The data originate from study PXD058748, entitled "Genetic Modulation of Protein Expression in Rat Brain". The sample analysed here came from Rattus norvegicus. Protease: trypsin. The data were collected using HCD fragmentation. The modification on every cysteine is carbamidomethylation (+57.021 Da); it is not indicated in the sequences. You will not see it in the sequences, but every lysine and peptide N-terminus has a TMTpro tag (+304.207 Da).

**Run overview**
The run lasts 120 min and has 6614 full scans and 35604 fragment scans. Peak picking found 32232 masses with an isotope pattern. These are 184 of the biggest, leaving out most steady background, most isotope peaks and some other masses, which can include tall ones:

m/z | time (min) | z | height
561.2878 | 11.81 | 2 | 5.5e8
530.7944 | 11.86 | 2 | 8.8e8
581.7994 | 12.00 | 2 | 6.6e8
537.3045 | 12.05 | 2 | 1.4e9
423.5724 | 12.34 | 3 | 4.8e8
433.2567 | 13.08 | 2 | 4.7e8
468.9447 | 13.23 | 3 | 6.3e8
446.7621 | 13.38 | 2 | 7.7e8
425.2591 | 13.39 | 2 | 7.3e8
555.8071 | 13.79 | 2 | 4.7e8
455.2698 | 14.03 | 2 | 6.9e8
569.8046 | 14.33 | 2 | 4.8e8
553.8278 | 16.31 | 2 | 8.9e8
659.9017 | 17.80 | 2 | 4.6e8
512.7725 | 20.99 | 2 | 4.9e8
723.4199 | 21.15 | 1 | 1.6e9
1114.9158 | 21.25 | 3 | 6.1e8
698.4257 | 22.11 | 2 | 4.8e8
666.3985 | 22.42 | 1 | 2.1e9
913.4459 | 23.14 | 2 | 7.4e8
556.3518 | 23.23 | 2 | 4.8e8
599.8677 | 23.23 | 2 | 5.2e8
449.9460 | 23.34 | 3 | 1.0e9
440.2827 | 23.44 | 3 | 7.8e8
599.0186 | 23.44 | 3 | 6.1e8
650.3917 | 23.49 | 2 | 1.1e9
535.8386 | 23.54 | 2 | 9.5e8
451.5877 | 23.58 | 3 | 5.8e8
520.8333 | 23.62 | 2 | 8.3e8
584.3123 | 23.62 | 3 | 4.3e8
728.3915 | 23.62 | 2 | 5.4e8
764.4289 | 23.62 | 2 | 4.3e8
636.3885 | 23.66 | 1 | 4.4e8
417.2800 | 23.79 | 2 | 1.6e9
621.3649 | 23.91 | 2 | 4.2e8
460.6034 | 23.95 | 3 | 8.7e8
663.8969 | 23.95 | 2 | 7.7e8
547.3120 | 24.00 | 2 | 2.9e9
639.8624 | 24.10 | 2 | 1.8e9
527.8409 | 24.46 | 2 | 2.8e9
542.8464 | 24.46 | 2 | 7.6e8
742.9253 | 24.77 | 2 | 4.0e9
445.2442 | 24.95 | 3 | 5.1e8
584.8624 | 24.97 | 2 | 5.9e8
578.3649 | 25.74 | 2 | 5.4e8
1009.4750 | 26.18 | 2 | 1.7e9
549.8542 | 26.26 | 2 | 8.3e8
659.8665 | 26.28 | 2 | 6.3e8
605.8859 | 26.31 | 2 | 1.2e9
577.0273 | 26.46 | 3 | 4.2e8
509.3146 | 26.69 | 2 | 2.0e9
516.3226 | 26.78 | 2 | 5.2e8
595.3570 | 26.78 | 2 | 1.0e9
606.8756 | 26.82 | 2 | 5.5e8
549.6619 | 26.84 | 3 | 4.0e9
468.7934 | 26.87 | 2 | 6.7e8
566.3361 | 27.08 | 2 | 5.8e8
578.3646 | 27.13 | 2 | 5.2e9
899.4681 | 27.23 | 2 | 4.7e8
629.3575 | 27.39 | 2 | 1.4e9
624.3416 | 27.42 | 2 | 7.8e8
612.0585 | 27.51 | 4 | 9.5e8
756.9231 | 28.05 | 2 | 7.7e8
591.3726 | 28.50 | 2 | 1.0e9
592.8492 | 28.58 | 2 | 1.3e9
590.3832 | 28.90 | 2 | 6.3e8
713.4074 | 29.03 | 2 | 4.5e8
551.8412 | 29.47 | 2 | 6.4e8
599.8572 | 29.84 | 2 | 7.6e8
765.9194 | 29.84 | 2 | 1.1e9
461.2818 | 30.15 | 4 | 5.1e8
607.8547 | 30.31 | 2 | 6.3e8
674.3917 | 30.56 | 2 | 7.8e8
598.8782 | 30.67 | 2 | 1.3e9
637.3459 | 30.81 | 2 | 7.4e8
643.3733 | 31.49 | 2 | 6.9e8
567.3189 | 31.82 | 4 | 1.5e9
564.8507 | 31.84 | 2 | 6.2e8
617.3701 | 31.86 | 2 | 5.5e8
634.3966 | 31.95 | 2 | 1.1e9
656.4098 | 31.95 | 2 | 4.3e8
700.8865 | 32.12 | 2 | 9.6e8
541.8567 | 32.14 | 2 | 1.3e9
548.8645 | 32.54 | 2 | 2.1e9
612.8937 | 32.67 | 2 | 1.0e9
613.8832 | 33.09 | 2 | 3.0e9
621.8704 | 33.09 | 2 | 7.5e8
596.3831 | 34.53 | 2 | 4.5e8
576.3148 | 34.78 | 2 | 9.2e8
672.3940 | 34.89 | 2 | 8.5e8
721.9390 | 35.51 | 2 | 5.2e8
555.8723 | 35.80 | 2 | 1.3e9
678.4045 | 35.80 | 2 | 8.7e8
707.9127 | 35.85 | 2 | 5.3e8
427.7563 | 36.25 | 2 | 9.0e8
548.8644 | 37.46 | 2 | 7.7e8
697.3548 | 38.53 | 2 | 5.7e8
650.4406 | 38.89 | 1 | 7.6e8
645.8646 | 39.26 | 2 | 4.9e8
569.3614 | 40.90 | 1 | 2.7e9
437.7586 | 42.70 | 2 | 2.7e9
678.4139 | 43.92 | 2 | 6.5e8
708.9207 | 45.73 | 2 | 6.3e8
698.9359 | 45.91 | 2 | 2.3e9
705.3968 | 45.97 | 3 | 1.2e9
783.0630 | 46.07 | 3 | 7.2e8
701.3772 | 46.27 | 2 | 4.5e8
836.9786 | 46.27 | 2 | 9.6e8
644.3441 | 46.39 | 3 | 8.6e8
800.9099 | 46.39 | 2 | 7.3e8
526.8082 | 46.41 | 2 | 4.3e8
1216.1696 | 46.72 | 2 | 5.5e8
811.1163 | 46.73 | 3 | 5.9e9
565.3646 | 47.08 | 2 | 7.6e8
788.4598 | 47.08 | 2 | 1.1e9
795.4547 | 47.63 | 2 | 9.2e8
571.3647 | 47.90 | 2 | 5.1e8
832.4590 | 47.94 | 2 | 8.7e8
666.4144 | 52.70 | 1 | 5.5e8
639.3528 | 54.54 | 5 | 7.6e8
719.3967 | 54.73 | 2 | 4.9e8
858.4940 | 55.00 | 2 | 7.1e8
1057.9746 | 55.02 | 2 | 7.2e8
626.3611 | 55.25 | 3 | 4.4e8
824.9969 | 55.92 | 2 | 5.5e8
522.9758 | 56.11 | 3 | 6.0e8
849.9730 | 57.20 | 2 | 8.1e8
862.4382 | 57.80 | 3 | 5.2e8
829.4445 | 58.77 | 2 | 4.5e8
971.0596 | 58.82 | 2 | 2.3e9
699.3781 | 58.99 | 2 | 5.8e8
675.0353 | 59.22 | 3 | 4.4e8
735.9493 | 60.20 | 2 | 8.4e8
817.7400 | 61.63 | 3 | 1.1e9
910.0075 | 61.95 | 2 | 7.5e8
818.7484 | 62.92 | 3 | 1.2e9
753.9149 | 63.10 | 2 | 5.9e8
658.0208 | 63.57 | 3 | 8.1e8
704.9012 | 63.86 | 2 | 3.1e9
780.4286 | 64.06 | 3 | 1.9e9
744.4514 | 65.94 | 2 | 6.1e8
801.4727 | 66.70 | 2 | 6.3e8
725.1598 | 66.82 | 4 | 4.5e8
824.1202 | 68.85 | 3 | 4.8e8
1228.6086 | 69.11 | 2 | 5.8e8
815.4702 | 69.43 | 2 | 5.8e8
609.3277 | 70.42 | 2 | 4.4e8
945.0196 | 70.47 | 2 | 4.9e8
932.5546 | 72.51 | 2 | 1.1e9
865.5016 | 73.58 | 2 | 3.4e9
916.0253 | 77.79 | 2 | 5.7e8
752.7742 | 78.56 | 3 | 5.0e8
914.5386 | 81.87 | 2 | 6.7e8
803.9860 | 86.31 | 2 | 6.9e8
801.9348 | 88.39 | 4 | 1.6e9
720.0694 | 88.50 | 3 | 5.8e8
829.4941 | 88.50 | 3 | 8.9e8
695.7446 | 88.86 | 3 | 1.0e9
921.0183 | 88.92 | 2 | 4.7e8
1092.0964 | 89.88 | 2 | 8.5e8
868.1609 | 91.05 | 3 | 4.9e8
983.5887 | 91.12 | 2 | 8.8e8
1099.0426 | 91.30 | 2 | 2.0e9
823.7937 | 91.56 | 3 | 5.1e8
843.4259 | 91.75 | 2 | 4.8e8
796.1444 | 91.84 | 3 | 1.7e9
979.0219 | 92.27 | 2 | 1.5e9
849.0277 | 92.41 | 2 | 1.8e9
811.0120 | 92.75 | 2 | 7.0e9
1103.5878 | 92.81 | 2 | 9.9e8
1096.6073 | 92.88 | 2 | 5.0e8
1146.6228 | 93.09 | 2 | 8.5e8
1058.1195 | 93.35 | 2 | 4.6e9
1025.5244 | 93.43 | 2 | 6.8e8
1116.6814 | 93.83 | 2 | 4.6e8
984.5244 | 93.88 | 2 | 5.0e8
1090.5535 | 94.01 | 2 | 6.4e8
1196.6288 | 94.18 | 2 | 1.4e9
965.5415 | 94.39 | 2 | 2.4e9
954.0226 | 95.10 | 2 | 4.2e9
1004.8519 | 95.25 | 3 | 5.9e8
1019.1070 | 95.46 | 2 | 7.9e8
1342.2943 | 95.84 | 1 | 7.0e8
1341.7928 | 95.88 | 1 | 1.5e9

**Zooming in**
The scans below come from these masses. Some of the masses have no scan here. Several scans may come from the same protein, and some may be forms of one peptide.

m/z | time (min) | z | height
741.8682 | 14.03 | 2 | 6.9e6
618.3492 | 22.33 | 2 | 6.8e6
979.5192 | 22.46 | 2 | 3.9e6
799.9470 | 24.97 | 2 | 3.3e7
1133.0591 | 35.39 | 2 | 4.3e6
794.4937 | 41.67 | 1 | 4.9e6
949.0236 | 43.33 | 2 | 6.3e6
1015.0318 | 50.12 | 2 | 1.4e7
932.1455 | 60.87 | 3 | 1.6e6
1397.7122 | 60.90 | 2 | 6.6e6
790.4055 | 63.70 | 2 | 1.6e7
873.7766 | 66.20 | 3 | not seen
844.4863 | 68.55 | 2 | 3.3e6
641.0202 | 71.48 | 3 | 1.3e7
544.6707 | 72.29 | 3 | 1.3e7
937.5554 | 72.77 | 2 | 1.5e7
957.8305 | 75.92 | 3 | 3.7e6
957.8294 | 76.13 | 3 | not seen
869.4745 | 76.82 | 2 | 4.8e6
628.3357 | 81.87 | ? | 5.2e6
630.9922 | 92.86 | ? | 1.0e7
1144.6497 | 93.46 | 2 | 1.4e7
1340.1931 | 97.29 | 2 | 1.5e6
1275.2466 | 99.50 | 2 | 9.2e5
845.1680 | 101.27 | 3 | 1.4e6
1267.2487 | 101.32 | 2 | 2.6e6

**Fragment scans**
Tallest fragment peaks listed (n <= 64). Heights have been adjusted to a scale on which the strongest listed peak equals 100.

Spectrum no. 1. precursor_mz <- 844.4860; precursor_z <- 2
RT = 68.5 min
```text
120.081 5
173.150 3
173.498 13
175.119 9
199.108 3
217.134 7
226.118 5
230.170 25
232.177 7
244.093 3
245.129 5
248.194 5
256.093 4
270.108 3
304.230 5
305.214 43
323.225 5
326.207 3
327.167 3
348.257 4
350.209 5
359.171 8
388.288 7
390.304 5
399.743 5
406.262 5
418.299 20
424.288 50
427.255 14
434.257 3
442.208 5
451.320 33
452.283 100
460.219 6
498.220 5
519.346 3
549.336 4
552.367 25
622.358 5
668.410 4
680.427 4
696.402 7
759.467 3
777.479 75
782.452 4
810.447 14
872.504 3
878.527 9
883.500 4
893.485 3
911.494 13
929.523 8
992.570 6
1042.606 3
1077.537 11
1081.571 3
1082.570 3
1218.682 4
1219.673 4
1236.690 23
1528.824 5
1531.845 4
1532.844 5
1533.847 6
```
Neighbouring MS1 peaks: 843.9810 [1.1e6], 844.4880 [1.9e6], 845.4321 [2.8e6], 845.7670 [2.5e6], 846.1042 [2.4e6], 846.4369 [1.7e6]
Leading candidate: FPFNTPQTK 99%
Identified fragments: y1 451.320, y2 552.367, y3 680.427, y4 777.479, y5 878.527, y6 992.570, y8 1236.690, b1 452.283, b2 549.336, b3 696.402, b4 810.447, b5 911.494, y4-18 759.467, y8-18 1218.682, y8-17 1219.673, b5-18 893.485, a1 424.288, a3 668.410, a4 782.452, a5 883.500, internal TP 199.108, internal PF-28 217.134, internal PQ 226.118, internal PF 245.129, internal TPQ 327.167, internal PFN 359.171, internal PFNT 460.219, immonium F 120.081, cleaved tag 305.214

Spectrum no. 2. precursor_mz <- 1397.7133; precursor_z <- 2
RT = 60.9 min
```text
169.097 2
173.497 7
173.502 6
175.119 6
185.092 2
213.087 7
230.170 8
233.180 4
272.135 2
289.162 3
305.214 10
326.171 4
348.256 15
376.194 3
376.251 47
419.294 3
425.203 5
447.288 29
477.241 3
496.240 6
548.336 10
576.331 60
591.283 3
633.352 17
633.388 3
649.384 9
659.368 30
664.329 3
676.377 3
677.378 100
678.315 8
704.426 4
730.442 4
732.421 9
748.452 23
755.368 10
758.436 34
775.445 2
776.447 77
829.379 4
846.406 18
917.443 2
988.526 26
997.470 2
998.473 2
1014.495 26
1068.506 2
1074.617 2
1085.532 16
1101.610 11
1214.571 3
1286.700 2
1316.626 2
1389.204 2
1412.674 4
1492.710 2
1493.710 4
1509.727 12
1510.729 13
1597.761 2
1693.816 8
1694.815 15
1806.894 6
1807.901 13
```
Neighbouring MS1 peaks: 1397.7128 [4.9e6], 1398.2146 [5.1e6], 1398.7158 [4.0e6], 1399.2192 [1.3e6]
Leading candidate: AAETVPDLPSPPTEAPAPASNTSNR 99%
Identified fragments: y1 175.119, y2 289.162, y3 376.194, y4 477.241, y5 591.283, y6 678.315, y8 846.406, y9 917.443, y10 1014.495, y11 1085.532, y12 1214.571, y14 1412.674, y15 1509.727, y15(2+) 755.368, y17 1693.816, y18 1806.894, b1 376.251, b2 447.288, b3 576.331, b4 677.378, b5 776.447, b7 988.526, b8 1101.610, y2-17 272.135, y8-17 829.379, y10-17 997.470, y11-17 1068.506, y15-17 1492.710, b4-18 659.368, b5-18 758.436, a1 348.256, a2 419.294, a3 548.336, a4 649.384, a5 748.452, precursor-17(2+) 1389.204, internal AP 169.097, internal PS 185.092, internal PD 213.087, internal PDL 326.171, internal PPTE 425.203, internal PPTEA 496.240, cleaved tag 305.214, y10-17 iso1 998.473, y15-17 iso1 1493.710, y15 iso1 1510.729, y17 iso1 1694.815

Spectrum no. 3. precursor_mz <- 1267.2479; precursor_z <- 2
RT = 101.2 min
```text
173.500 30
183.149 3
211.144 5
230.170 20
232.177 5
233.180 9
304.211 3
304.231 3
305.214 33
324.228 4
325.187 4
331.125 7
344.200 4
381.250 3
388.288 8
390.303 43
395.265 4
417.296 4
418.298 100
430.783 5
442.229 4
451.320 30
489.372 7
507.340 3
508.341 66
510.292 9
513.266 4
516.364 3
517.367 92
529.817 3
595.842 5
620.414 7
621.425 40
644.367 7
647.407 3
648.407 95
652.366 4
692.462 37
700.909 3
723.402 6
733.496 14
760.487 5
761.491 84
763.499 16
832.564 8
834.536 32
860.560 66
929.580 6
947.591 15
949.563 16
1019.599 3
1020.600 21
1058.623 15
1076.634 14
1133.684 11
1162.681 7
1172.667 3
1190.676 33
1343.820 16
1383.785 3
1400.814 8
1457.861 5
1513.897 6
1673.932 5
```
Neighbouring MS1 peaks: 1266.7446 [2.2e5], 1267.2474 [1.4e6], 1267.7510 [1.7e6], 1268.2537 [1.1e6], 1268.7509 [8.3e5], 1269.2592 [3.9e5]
Leading candidate: IVMLVSENPLLADAAALGK 99%
Identified fragments: y1 451.320, y2 508.341, y3 621.425, y4 692.462, y5 763.499, y6 834.536, y7 949.563, y8 1020.600, y9 1133.684, y11 1343.820, y12 1457.861, y14 1673.932, b1 418.298, b2 517.367, b3 648.407, b4 761.491, b5 860.560, b6 947.591, b7 1076.634, b8 1190.676, b10 1400.814, b11 1513.897, b6-18 929.580, b8-18 1172.667, b10-17 1383.785, a1 390.303, a2 489.372, a3 620.414, a4 733.496, a5 832.564, a8 1162.681, internal PL-28 183.149, internal PL 211.144, internal PLL 324.228, internal NPL 325.187, internal SEN 331.125, internal VML 344.200, internal PLLA 395.265, internal PLLAD 510.292, cleaved tag 305.214

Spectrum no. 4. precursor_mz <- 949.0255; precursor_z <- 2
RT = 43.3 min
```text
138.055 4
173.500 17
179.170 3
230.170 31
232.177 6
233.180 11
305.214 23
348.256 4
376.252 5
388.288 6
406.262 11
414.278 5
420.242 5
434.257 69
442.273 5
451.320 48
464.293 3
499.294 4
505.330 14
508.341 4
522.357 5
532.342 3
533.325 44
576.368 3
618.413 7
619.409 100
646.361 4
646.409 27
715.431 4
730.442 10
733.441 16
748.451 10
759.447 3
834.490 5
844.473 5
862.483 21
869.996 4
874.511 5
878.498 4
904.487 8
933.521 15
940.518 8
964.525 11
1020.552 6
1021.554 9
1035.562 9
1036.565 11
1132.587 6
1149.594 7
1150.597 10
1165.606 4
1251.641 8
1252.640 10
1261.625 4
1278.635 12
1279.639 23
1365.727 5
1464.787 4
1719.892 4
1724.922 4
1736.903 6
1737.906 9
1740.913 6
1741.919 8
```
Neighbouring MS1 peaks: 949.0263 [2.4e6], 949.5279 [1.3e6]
Leading candidate: EVLSEASEEPAK 99%
Identified fragments: y1 451.320, y2 522.357, y3 619.409, y4 748.451, y6 964.525, y7 1035.562, y9 1251.641, b1 434.257, b2 533.325, b3 646.409, b4 733.441, b5 862.483, b6 933.521, b7 1020.552, b8 1149.594, b9 1278.635, y4-18 730.442, b4-18 715.431, b5-18 844.473, a1 406.262, a2 505.330, a3 618.413, a5 834.490, precursor-17(2+) 940.518, cleaved tag 305.214, y7 iso1 1036.565, y9 iso1 1252.640

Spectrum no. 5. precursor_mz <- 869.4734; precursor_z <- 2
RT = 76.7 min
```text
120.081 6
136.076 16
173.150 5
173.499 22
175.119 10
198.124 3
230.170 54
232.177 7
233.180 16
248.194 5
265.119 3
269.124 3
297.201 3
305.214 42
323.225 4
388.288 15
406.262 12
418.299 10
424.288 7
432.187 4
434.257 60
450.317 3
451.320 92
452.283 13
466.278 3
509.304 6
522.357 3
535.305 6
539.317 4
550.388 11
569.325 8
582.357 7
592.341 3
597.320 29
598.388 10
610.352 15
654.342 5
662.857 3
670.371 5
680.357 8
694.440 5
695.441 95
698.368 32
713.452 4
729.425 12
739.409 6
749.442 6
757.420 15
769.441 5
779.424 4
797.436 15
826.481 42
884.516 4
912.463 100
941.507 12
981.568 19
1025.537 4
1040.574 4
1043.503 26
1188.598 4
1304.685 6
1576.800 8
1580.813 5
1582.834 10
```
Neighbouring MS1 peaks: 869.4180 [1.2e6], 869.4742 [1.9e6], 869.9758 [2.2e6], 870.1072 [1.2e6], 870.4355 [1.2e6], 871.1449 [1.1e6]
Leading candidate: EYTVDMPFK 99%
Identified fragments: y1 451.320, y2 598.388, y3 695.441, y4 826.481, y5 941.507, y6 1040.574, y8 1304.685, b1 434.257, b2 597.320, b3 698.368, b4 797.436, b5 912.463, b6 1043.503, b3-18 680.357, b4-18 779.424, a1 406.262, a2 569.325, a3 670.371, a4 769.441, internal YT 265.119, immonium F 120.081, immonium Y 136.076, cleaved tag 305.214

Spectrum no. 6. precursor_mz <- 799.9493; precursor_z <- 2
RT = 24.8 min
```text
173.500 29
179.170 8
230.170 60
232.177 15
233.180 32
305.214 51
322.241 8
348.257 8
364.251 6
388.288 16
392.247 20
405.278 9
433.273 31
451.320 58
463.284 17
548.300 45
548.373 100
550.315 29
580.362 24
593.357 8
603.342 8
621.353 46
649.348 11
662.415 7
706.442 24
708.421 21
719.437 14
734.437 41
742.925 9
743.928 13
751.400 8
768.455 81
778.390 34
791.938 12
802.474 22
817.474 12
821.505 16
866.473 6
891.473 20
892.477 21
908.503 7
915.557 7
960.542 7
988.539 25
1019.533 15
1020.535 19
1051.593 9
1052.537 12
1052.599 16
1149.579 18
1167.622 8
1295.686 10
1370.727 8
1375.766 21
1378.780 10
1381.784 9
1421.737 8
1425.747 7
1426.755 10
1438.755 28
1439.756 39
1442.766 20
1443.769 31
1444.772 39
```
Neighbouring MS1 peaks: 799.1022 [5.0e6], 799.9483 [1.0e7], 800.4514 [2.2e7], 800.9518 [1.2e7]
Leading candidate: QDTELQEK 99%
Identified fragments: y1 451.320, y2 580.362, y3 708.421, y4 821.505, y6 1051.593, b1 433.273, b2 548.300, b3 649.348, b4 778.390, b5 891.473, b6 1019.533, a1 405.278, a3 621.353, cleaved tag 305.214, b5 iso1 892.477, b6 iso1 1020.535

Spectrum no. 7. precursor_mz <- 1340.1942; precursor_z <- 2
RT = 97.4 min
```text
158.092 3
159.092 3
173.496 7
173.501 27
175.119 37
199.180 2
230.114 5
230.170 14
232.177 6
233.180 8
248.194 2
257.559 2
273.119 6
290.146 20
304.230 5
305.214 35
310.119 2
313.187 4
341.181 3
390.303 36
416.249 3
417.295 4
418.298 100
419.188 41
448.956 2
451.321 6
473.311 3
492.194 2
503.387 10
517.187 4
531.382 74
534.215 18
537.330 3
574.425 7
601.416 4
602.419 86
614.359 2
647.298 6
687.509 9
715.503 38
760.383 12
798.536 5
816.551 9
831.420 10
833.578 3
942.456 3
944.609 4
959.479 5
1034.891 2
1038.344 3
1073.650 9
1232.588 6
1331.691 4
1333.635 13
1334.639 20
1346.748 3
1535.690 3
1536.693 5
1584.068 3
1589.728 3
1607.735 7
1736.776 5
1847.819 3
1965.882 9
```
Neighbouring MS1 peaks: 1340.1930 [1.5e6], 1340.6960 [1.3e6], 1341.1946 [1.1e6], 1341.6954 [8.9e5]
Leading candidate: LLAITQEASDTSWQALIDEDR 99%
Identified fragments: y1 175.119, y2 290.146, y3 419.188, y4 534.215, y5 647.298, y6 760.383, y7 831.420, y8 959.479, y10 1232.588, y11 1333.635, y13 1535.690, b1 418.298, b2 531.382, b3 602.419, b4 715.503, b5 816.551, b6 944.609, b7 1073.650, b10 1346.748, y1-17 158.092, y2-17 273.119, y4-17 517.187, y8-17 942.456, b5-18 798.536, a1 390.303, a2 503.387, a3 574.425, a4 687.509, precursor-17(2+) 1331.691, internal TQ 230.114, internal QAL 313.187, immonium W 159.092, cleaved tag 305.214, y11 iso1 1334.639, y13 iso1 1536.693

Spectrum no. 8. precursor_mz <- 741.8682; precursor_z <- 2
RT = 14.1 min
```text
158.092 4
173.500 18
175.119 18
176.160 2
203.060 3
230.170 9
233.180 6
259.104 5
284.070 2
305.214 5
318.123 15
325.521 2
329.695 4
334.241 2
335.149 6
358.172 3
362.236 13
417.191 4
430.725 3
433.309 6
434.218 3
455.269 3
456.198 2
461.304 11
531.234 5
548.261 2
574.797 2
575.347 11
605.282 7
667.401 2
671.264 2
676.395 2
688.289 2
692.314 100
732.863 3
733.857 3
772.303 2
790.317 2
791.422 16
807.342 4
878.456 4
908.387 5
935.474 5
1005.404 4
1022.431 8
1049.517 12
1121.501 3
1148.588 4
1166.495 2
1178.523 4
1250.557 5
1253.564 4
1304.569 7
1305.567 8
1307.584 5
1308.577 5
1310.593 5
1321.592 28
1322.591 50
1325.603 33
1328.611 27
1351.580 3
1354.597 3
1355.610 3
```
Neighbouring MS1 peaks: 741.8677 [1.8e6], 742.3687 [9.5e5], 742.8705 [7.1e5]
Leading candidate: GVNTDSGNVCR 99%
Identified fragments: y1 175.119, y2 335.149, y3 434.218, y4 548.261, y5 605.282, y6 692.314, y7 807.342, y8 908.387, y9 1022.431, y10 1121.501, b1 362.236, b2 461.304, b3 575.347, b4 676.395, b5 791.422, b6 878.456, b7 935.474, b8 1049.517, b9 1148.588, y1-17 158.092, y2-17 318.123, y3-17 417.191, y4-17 531.234, y7-17 790.317, y9-17 1005.404, a1 334.241, a2 433.309, precursor-18(2+) 732.863, internal SGN 259.104, internal SGNV 358.172, cleaved tag 305.214

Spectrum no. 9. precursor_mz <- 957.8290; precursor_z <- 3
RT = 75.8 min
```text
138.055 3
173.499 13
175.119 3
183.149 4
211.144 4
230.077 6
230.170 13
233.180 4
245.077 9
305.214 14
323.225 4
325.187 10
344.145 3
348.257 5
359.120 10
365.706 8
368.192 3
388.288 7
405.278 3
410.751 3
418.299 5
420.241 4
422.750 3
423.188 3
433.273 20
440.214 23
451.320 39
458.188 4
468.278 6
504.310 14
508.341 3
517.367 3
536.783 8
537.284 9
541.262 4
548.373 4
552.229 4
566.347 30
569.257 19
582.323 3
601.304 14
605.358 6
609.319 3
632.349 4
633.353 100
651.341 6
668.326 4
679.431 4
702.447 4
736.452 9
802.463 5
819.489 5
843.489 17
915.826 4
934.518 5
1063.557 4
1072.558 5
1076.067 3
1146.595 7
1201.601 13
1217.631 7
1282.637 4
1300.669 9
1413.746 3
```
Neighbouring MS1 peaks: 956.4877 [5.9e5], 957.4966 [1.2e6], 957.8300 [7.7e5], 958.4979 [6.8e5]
Leading candidate: QAEPLNDEVLLAM[Oxidation]EDM[Oxidation]GLDK 99%
Identified fragments: y1 451.320, y2 566.347, y3 679.431, y4 736.452, b1 433.273, b2 504.310, b3 633.353, b5 843.489, b7 1072.558, b8 1201.601, b9 1300.669, b10 1413.746, y5-64 819.489, y6-64 934.518, y7-64 1063.557, a1 405.278, a3 605.358, internal PL-28 183.149, internal PL 211.144, internal ND 230.077, internal DE 245.077, internal PLN 325.187, internal DEV 344.145, internal NDE 359.120, internal PLND 440.214, internal NDEV 458.188, internal PLNDE 569.257, internal PLNDEV 668.326, cleaved tag 305.214

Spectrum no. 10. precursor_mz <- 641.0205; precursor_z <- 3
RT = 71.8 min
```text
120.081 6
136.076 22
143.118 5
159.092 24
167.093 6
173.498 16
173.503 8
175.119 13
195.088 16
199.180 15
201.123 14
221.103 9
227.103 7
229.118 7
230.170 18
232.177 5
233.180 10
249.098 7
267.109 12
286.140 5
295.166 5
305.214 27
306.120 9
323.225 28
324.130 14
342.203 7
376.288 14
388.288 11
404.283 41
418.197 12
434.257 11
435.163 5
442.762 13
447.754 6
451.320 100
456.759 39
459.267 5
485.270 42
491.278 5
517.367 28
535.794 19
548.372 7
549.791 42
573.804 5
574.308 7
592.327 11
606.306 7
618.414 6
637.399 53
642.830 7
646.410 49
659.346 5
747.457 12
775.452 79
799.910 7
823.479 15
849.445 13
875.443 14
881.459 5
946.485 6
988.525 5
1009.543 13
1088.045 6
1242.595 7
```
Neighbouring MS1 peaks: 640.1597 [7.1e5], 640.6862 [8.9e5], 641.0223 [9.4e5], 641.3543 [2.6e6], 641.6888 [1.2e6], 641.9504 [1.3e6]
Leading candidate: VLEEHGEWWK 99%
Identified fragments: y1 451.320, y2 637.399, y3 823.479, y5 1009.543, y6(2+) 573.804, b1 404.283, b2 517.367, b3 646.410, b4 775.452, b5(2+) 456.759, b6(2+) 485.270, b7(2+) 549.791, b8(2+) 642.830, b5-18(2+) 447.754, a1 376.288, a3 618.414, a4 747.457, internal HG-28 167.093, internal HG 195.088, internal EH-18 249.098, internal EH 267.109, internal EHG-18 306.120, internal EHG 324.130, immonium W 159.092, cleaved tag 305.214

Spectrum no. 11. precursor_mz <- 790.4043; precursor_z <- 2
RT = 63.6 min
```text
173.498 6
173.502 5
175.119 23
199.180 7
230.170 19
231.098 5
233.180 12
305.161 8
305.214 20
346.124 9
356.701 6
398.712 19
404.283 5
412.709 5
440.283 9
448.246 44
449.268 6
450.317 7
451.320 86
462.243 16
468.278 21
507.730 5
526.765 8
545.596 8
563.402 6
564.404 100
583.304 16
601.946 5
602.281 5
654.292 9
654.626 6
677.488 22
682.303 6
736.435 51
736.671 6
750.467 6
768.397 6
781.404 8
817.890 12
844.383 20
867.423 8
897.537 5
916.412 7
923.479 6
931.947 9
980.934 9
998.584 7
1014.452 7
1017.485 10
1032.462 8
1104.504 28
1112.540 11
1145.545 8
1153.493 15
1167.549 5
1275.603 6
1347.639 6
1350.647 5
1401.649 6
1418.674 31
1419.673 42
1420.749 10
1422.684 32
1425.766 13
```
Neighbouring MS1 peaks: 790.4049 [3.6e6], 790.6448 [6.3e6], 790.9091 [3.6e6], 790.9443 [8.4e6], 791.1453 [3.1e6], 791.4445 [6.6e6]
Leading candidate: YCTDTSIIFR 90%
Identified fragments: y1 175.119, y6 736.435, y9 1112.540, b1 468.278, b4 844.383, b6 1032.462, b7 1145.545, y2-17 305.161, b6-18 1014.452, a1 440.283, precursor-18(2+) 781.404, cleaved tag 305.214

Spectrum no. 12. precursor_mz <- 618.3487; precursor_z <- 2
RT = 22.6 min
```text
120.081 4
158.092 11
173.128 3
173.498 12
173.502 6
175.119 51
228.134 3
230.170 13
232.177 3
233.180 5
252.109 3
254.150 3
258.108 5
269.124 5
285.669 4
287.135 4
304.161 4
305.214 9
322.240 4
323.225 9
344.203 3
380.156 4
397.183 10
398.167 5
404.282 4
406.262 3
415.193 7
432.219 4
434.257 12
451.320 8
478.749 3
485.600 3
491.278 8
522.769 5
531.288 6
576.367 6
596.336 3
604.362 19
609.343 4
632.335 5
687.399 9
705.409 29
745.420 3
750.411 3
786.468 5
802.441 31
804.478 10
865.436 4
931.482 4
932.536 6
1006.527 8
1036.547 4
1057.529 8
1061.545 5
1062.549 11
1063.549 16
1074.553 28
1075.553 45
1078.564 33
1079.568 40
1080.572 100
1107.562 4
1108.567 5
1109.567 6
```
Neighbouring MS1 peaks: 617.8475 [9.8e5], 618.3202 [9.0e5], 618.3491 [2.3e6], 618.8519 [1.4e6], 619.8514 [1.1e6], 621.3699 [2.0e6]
Leading candidate: EGLTVQER 99%
Identified fragments: y1 175.119, y2 304.161, y3 432.219, y4 531.288, y5 632.335, y6 745.420, y7 802.441, b1 434.257, b2 491.278, b3 604.362, b4 705.409, b5 804.478, b6 932.536, y1-17 158.092, y2-17 287.135, y3-17 415.193, b4-18 687.399, b5-18 786.468, a1 406.262, a3 576.367, precursor-18(2+) 609.343, cleaved tag 305.214

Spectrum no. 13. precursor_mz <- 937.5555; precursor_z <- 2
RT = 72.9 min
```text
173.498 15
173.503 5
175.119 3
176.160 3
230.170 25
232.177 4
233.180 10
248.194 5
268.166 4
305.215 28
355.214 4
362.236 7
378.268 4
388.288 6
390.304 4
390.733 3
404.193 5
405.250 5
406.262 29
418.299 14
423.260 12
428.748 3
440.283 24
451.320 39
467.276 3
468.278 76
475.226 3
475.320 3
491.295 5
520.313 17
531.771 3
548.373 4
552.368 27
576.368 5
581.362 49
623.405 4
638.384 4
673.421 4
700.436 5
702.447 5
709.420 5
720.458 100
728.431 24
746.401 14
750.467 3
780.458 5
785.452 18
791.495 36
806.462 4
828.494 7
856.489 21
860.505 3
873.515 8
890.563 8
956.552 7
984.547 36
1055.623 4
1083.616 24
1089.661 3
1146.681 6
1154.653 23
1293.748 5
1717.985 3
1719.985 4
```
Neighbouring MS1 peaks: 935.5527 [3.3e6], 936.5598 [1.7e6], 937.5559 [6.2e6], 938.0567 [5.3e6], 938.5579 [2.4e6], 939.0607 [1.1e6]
Leading candidate: YIFGAQVAPATK 99%
Identified fragments: y1 451.320, y2 552.368, y3 623.405, y4 720.458, y5 791.495, y6 890.563, y8 1089.661, y9 1146.681, y10 1293.748, b1 468.278, b2 581.362, b3 728.431, b4 785.452, b5 856.489, b6 984.547, b7 1083.616, b8 1154.653, y4-18 702.447, a1 440.283, a3 700.436, a5 828.494, a6 956.552, a7 1055.623, internal VAP 268.166, internal FGAQ 404.193, cleaved tag 305.215

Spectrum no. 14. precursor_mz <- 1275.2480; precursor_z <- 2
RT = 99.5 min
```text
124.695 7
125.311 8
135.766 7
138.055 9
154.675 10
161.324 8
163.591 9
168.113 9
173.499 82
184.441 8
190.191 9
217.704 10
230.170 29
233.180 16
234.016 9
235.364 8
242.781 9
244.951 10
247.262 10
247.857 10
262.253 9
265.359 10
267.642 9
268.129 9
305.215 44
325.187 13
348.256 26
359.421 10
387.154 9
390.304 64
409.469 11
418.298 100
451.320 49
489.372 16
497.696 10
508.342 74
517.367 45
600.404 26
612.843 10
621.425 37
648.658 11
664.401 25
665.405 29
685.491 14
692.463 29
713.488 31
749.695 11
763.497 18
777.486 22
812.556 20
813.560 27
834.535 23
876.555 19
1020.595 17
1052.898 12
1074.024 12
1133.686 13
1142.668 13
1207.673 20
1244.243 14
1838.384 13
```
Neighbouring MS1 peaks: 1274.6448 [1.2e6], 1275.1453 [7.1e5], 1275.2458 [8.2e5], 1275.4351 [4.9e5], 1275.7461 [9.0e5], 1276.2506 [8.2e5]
Compared with scan 3, the neutral mass is about 16.00 Da heavier. The peaks in common include that scan's y1, y2, y3, y4, y5, y6, y8 and y9. Moved by the same mass: that scan's b3 to 664.401, b4 to 777.486, b5 to 876.555.
Leading candidate: IVM[Oxidation]LVSENPLLADAAALGK 99%
Identified fragments: y1 451.320, y2 508.342, y3 621.425, y4 692.463, y5 763.497, y6 834.535, y8 1020.595, y9 1133.686, b1 418.298, b2 517.367, b3 664.401, b4 777.486, b5 876.555, b3-64 600.404, b4-64 713.488, b5-64 812.556, b8-64 1142.668, a1 390.304, a2 489.372, internal NPL 325.187, cleaved tag 305.215

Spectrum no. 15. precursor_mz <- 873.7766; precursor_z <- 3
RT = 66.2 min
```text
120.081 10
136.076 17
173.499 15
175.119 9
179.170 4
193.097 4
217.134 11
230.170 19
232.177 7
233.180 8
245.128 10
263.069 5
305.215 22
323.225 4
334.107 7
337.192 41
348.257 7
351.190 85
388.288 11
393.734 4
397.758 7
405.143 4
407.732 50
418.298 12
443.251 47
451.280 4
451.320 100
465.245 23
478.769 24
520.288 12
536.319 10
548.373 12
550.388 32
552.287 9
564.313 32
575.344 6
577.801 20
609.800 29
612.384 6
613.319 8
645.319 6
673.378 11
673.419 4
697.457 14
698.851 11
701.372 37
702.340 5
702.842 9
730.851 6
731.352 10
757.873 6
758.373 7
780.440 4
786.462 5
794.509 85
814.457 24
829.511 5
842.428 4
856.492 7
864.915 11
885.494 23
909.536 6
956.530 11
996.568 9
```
Leading candidate: CVHLAAM[Oxidation]DANGYSDPFVK 99%
Identified fragments: y1 451.320, y2 550.388, y3 697.457, y4 794.509, y4(2+) 397.758, y5 909.536, y6 996.568, b1 465.245, b2 564.313, b3 701.372, b3(2+) 351.190, b4 814.457, b4(2+) 407.732, b5 885.494, b5(2+) 443.251, b6 956.530, b6(2+) 478.769, b7(2+) 552.287, b8(2+) 609.800, b9(2+) 645.319, b10(2+) 702.340, b11(2+) 730.851, a2 536.319, a3 673.378, a4 786.462, internal PF-28 217.134, internal PF 245.128, internal M[Oxidation]D 263.069, internal AM[Oxidation]D 334.107, internal AAM[Oxidation]D 405.143, immonium F 120.081, immonium Y 136.076, cleaved tag 305.215, b11(2+) iso1 731.352

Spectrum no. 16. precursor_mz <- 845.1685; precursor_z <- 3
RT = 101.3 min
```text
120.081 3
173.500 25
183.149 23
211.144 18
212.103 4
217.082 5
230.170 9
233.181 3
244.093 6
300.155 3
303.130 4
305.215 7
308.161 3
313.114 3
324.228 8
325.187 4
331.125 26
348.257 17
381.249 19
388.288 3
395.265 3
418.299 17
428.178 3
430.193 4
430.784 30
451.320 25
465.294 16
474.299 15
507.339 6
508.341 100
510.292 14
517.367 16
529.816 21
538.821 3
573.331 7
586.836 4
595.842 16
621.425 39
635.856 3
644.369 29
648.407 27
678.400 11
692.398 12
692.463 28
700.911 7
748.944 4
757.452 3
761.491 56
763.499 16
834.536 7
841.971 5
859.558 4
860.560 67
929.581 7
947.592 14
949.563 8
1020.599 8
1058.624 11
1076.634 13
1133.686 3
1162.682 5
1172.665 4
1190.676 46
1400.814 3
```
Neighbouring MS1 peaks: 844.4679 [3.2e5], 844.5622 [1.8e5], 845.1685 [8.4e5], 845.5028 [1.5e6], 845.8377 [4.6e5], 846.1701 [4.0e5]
The same neutral mass as scan 3, at another charge and at about the same time. Shared peaks include that scan's y2, y3, y4, y5, y6, y7, y8 and y9.
Leading candidate: IVMLVSENPLLADAAALGK 99%
Identified fragments: y1 451.320, y2 508.341, y3 621.425, y4 692.463, y5 763.499, y6 834.536, y7 949.563, y8 1020.599, y9 1133.686, b1 418.299, b2 517.367, b3 648.407, b4 761.491, b5 860.560, b6 947.592, b7 1076.634, b8 1190.676, b10 1400.814, b6-18 929.581, b8-18 1172.665, a8 1162.682, internal PL-28 183.149, internal PL 211.144, internal NP 212.103, internal SE 217.082, internal EN 244.093, internal LAD 300.155, internal SEN-18 313.114, internal PLL 324.228, internal NPL 325.187, internal SEN 331.125, internal PLLA 395.265, internal SENP 428.178, internal VSEN 430.193, internal PLLAD 510.292, cleaved tag 305.215

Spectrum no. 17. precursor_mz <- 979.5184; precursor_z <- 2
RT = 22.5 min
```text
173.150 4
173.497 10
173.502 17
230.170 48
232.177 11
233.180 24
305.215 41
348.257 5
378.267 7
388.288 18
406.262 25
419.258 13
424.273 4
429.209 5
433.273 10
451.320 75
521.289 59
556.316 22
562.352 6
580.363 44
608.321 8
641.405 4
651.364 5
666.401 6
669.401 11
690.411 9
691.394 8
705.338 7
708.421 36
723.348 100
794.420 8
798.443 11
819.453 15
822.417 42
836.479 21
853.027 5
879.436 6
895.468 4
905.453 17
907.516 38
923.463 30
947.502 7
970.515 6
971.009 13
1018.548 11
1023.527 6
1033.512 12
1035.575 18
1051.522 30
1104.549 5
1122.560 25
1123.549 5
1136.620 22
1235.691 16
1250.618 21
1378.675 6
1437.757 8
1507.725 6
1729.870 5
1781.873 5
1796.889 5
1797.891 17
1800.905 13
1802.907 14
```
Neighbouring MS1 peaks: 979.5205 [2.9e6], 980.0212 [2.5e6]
Leading candidate: TDSDVTQAQQEK 99%
Identified fragments: y1 451.320, y2 580.363, y3 708.421, y4 836.479, y5 907.516, y6 1035.575, y7 1136.620, y8 1235.691, y10 1437.757, b1 406.262, b2 521.289, b3 608.321, b4 723.348, b5 822.417, b6 923.463, b7 1051.522, b8 1122.560, b9 1250.618, b10 1378.675, b11 1507.725, y2-18 562.352, y3-18 690.411, y3-17 691.394, y4-17 819.453, y6-17 1018.548, b4-18 705.338, b6-18 905.453, b7-18 1033.512, b8-18 1104.549, a1 378.267, a5 794.420, a6 895.468, a7 1023.527, precursor-18(2+) 970.515, precursor-17(2+) 971.009, internal TQAQ 429.209, cleaved tag 305.215

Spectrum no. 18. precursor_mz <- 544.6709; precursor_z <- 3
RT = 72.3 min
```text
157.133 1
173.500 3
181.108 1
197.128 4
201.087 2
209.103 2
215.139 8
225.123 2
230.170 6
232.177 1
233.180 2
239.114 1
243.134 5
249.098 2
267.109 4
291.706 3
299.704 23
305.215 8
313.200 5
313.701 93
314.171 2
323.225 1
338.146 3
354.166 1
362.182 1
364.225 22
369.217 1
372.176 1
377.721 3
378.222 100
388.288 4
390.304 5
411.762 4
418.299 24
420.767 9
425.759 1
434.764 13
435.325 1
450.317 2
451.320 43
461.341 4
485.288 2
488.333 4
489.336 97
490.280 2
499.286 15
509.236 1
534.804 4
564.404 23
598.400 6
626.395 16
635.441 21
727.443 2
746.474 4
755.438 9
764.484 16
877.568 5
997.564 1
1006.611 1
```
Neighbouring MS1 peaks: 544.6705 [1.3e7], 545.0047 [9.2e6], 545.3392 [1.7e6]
Leading candidate: LAHEIEALK 99%
Identified fragments: y1 451.320, y2 564.404, y3 635.441, y4 764.484, y5 877.568, y6 1006.611, b1 418.299, b2 489.336, b3 626.395, b3(2+) 313.701, b4 755.438, b4(2+) 378.222, b5(2+) 434.764, b6 997.564, b6(2+) 499.286, b7(2+) 534.804, y4-18 746.474, b4-18(2+) 369.217, b5-18(2+) 425.759, b6-18(2+) 490.280, a1 390.304, a2 461.341, a3 598.400, a4 727.443, internal AH-28 181.108, internal EA 201.087, internal AH 209.103, internal EI-28 215.139, internal EI-18 225.123, internal HE-28 239.114, internal EI 243.134, internal HE-18 249.098, internal HE 267.109, internal IEA 314.171, internal AHE 338.146, internal EIE-18 354.166, internal EIE 372.176, internal HEIE 509.236, cleaved tag 305.215

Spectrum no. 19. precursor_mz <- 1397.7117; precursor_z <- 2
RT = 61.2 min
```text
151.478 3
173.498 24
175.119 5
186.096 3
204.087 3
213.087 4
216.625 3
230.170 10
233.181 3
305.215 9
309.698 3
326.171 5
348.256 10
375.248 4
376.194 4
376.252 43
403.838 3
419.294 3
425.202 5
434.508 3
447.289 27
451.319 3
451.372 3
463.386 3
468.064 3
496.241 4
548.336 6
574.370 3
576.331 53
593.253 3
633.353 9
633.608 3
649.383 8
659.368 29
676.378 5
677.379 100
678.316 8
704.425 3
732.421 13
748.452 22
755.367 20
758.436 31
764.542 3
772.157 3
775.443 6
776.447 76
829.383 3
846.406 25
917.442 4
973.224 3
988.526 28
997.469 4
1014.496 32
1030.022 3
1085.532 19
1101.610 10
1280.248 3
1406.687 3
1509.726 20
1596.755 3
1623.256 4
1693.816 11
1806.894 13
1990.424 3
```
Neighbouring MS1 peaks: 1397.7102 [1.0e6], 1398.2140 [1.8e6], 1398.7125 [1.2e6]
The same precursor as scan 2 and at about the same time. The peaks in common include scan 2's y8, y9, y10, y11, y15, y15(2+), y17 and y18.
Leading candidate: AAETVPDLPSPPTEAPAPASNTSNR 99%
Identified fragments: y1 175.119, y3 376.194, y6 678.316, y8 846.406, y9 917.442, y10 1014.496, y11 1085.532, y15 1509.726, y15(2+) 755.367, y16 1596.755, y17 1693.816, y18 1806.894, b1 376.252, b2 447.289, b3 576.331, b4 677.379, b5 776.447, b7 988.526, b8 1101.610, y8-17 829.383, y10-17 997.469, b4-18 659.368, b5-18 758.436, a1 348.256, a2 419.294, a3 548.336, a4 649.383, a5 748.452, internal PD 213.087, internal PDL 326.171, internal PPTE 425.202, internal PPTEA 496.241, cleaved tag 305.215

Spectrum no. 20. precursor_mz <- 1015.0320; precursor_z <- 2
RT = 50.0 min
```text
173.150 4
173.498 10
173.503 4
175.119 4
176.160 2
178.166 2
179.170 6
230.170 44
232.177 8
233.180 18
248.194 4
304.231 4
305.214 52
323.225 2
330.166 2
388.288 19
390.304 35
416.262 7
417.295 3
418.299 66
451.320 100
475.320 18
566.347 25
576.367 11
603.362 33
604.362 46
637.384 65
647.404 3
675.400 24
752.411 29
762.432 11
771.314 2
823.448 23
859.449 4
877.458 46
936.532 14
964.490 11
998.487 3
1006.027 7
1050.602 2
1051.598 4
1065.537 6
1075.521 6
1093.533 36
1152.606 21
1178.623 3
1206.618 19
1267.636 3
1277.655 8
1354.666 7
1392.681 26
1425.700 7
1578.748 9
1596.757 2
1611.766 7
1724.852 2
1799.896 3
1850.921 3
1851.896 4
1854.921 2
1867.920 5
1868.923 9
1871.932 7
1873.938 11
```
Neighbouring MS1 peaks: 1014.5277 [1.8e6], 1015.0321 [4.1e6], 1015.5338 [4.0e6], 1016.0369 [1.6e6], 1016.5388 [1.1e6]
Leading candidate: LGEASDSELADADK 99%
Identified fragments: y1 451.320, y2 566.347, y3 637.384, y4 752.411, y5 823.448, y6 936.532, y8 1152.606, y9 1267.636, y10 1354.666, y11 1425.700, y13 1611.766, b1 418.299, b2 475.320, b3 604.362, b4 675.400, b5 762.432, b6 877.458, b7 964.490, b8 1093.533, b9 1206.618, b10 1277.655, b11 1392.681, b13 1578.748, b6-18 859.449, b8-18 1075.521, a1 390.304, a3 576.367, a4 647.404, a8 1065.537, a9 1178.623, precursor-18(2+) 1006.027, internal SEL 330.166, cleaved tag 305.214

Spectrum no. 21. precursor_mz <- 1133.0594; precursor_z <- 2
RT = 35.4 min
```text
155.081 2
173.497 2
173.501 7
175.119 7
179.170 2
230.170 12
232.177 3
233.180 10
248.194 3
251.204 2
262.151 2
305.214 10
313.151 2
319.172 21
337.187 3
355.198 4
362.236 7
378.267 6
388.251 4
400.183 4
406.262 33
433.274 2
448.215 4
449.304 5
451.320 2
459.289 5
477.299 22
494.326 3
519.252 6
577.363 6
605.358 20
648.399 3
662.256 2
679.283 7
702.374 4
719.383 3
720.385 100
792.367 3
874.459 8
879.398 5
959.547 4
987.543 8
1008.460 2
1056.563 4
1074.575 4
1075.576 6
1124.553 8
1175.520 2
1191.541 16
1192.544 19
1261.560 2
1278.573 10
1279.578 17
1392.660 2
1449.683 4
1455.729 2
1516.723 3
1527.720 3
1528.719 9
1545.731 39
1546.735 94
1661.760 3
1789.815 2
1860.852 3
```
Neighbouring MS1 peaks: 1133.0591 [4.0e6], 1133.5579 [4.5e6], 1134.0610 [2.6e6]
Leading candidate: TAQDPGISPSQSLCAEGSR 99%
Identified fragments: y1 175.119, y2 262.151, y3 319.172, y4 448.215, y5 519.252, y6 679.283, y7 792.367, y8 879.398, y11 1191.541, y12 1278.573, y15 1545.731, b1 406.262, b2 477.299, b3 605.358, b4 720.385, b6 874.459, b7 987.543, b8 1074.575, y6-17 662.256, y15-18 1527.720, y15-17 1528.719, b2-18 459.289, b4-18 702.374, b8-18 1056.563, b12-18 1455.729, a1 378.267, a2 449.304, a3 577.363, a7 959.547, precursor-17(2+) 1124.553, internal PG 155.081, internal PSQ 313.151, internal PGIS 355.198, internal SPSQ 400.183, cleaved tag 305.214, b8 iso1 1075.576, y11 iso1 1192.544

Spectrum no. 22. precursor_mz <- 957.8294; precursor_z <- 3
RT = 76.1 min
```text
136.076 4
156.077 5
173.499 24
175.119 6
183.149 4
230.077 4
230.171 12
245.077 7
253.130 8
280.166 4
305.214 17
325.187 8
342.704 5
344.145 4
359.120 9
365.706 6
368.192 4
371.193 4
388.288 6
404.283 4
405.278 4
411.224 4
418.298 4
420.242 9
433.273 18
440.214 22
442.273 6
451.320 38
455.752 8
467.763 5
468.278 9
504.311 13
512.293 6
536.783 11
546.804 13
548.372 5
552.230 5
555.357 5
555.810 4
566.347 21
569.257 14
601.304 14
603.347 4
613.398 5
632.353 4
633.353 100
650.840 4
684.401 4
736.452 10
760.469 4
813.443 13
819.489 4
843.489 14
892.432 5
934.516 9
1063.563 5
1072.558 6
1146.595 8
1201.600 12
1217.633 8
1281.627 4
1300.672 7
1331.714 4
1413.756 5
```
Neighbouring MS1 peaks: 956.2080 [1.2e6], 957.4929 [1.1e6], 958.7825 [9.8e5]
The same precursor as scan 9 and at about the same time. Recurring here: that scan's b5, b7, b8, b9, b10, y1, y2 and y4.
Leading candidate: QAEPLNDEVLLAM[Oxidation]EDM[Oxidation]GLDK 99%
Identified fragments: y1 451.320, y2 566.347, y4 736.452, b1 433.273, b2 504.311, b3 633.353, b5 843.489, b7 1072.558, b8 1201.600, b9 1300.672, b10 1413.756, y5-64 819.489, y6-64 934.516, y7-64 1063.563, y9-64 1281.627, a1 405.278, internal PLN 325.187, internal DEV 344.145, internal NDE 359.120, internal AEPL 411.224, internal PLND 440.214, internal PLNDE 569.257, cleaved tag 305.214

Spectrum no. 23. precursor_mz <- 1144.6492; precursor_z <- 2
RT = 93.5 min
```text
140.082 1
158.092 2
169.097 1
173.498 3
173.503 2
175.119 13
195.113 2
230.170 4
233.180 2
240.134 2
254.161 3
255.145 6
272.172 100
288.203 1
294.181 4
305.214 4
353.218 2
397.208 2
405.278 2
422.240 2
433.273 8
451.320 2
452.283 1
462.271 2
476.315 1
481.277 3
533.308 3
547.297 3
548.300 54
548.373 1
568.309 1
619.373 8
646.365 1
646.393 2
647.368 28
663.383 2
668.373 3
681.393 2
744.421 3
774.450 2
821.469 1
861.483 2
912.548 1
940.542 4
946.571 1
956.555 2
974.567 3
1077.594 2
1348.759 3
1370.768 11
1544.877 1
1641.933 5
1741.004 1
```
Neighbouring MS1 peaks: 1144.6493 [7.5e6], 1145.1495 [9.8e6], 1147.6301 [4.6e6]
Leading candidate: QDVPPVPAALQSLPALDPR 90%
Identified fragments: y1 175.119, y2 272.172, y6 668.373, y13 1348.759, y15 1544.877, y16 1641.933, y16(2+) 821.469, y17 1741.004, b1 433.273, b2 548.300, b3 647.368, b4 744.421, b6 940.542, y1-17 158.092, y2-18 254.161, y2-17 255.145, a1 405.278, a3 619.373, a6 912.548, internal PA 169.097, internal PP 195.113, internal PAA 240.134, internal VPP 294.181, internal PAAL 353.218, internal PALD 397.208, internal PPVPA 462.271, internal PAALQ 481.277, internal PPVPAA 533.308, internal PAALQS 568.309, cleaved tag 305.214

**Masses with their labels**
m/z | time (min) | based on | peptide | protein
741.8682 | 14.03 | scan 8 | GVNTDSGNVCR | Pepd
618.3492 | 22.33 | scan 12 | EGLTVQER | Mprip
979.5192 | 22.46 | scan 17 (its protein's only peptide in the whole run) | TDSDVTQAQQEK | Angel2 (rests on one peptide)
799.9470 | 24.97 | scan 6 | QDTELQEK | Cep170
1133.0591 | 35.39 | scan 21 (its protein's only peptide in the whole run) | TAQDPGISPSQSLCAEGSR | Ccm2 (rests on one peptide)
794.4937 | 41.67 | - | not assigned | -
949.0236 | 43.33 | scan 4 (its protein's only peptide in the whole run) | EVLSEASEEPAK | Uri1 (rests on one peptide)
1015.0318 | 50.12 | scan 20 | LGEASDSELADADK | Cep170
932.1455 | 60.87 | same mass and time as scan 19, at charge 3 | AAETVPDLPSPPTEAPAPASNTSNR | Tom1l2
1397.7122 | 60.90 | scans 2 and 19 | AAETVPDLPSPPTEAPAPASNTSNR | Tom1l2
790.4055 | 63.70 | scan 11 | YCTDTSIIFR | Pepd
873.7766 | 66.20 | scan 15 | CVHLAAM[Oxidation]DANGYSDPFVK | Rph3a
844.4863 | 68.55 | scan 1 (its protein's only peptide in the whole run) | FPFNTPQTK | Asns (rests on one peptide)
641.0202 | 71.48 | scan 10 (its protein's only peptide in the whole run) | VLEEHGEWWK | Lyn (rests on one peptide)
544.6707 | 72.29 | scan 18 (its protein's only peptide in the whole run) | LAHEIEALK | Nrdc (rests on one peptide)
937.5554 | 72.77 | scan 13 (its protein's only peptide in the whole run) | YIFGAQVAPATK | Pcdh9 (rests on one peptide)
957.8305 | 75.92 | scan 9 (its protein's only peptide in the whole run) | QAEPLNDEVLLAM[Oxidation]EDM[Oxidation]GLDK | Sik3 (rests on one peptide)
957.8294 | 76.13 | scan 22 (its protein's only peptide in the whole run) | QAEPLNDEVLLAM[Oxidation]EDM[Oxidation]GLDK | Sik3 (rests on one peptide)
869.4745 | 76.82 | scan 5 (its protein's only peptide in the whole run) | EYTVDMPFK | Serpinb9 (rests on one peptide)
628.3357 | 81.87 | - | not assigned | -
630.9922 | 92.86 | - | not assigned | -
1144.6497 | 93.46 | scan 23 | QDVPPVPAALQSLPALDPR | Zc3h4
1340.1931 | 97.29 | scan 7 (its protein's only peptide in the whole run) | LLAITQEASDTSWQALIDEDR | Slmap (rests on one peptide)
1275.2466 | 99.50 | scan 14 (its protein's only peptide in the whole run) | IVM[Oxidation]LVSENPLLADAAALGK | Ankmy2 (rests on one peptide)
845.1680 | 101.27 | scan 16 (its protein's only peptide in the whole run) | IVMLVSENPLLADAAALGK | Ankmy2 (rests on one peptide)
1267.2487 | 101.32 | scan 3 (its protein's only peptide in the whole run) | IVMLVSENPLLADAAALGK | Ankmy2 (rests on one peptide)

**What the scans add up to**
- Scans 6 and 20: 2 peptides of Centrosomal protein 170 (Cep170, A0A0G2K315). These scans cover residues 730-737 and 1160-1173 of its 1650 residues.
- Scans 8 and 11: 2 peptides of Xaa-Pro dipeptidase (Pepd, Q5I0D7). These scans cover residues 57-66 and 149-159 of its 492 residues.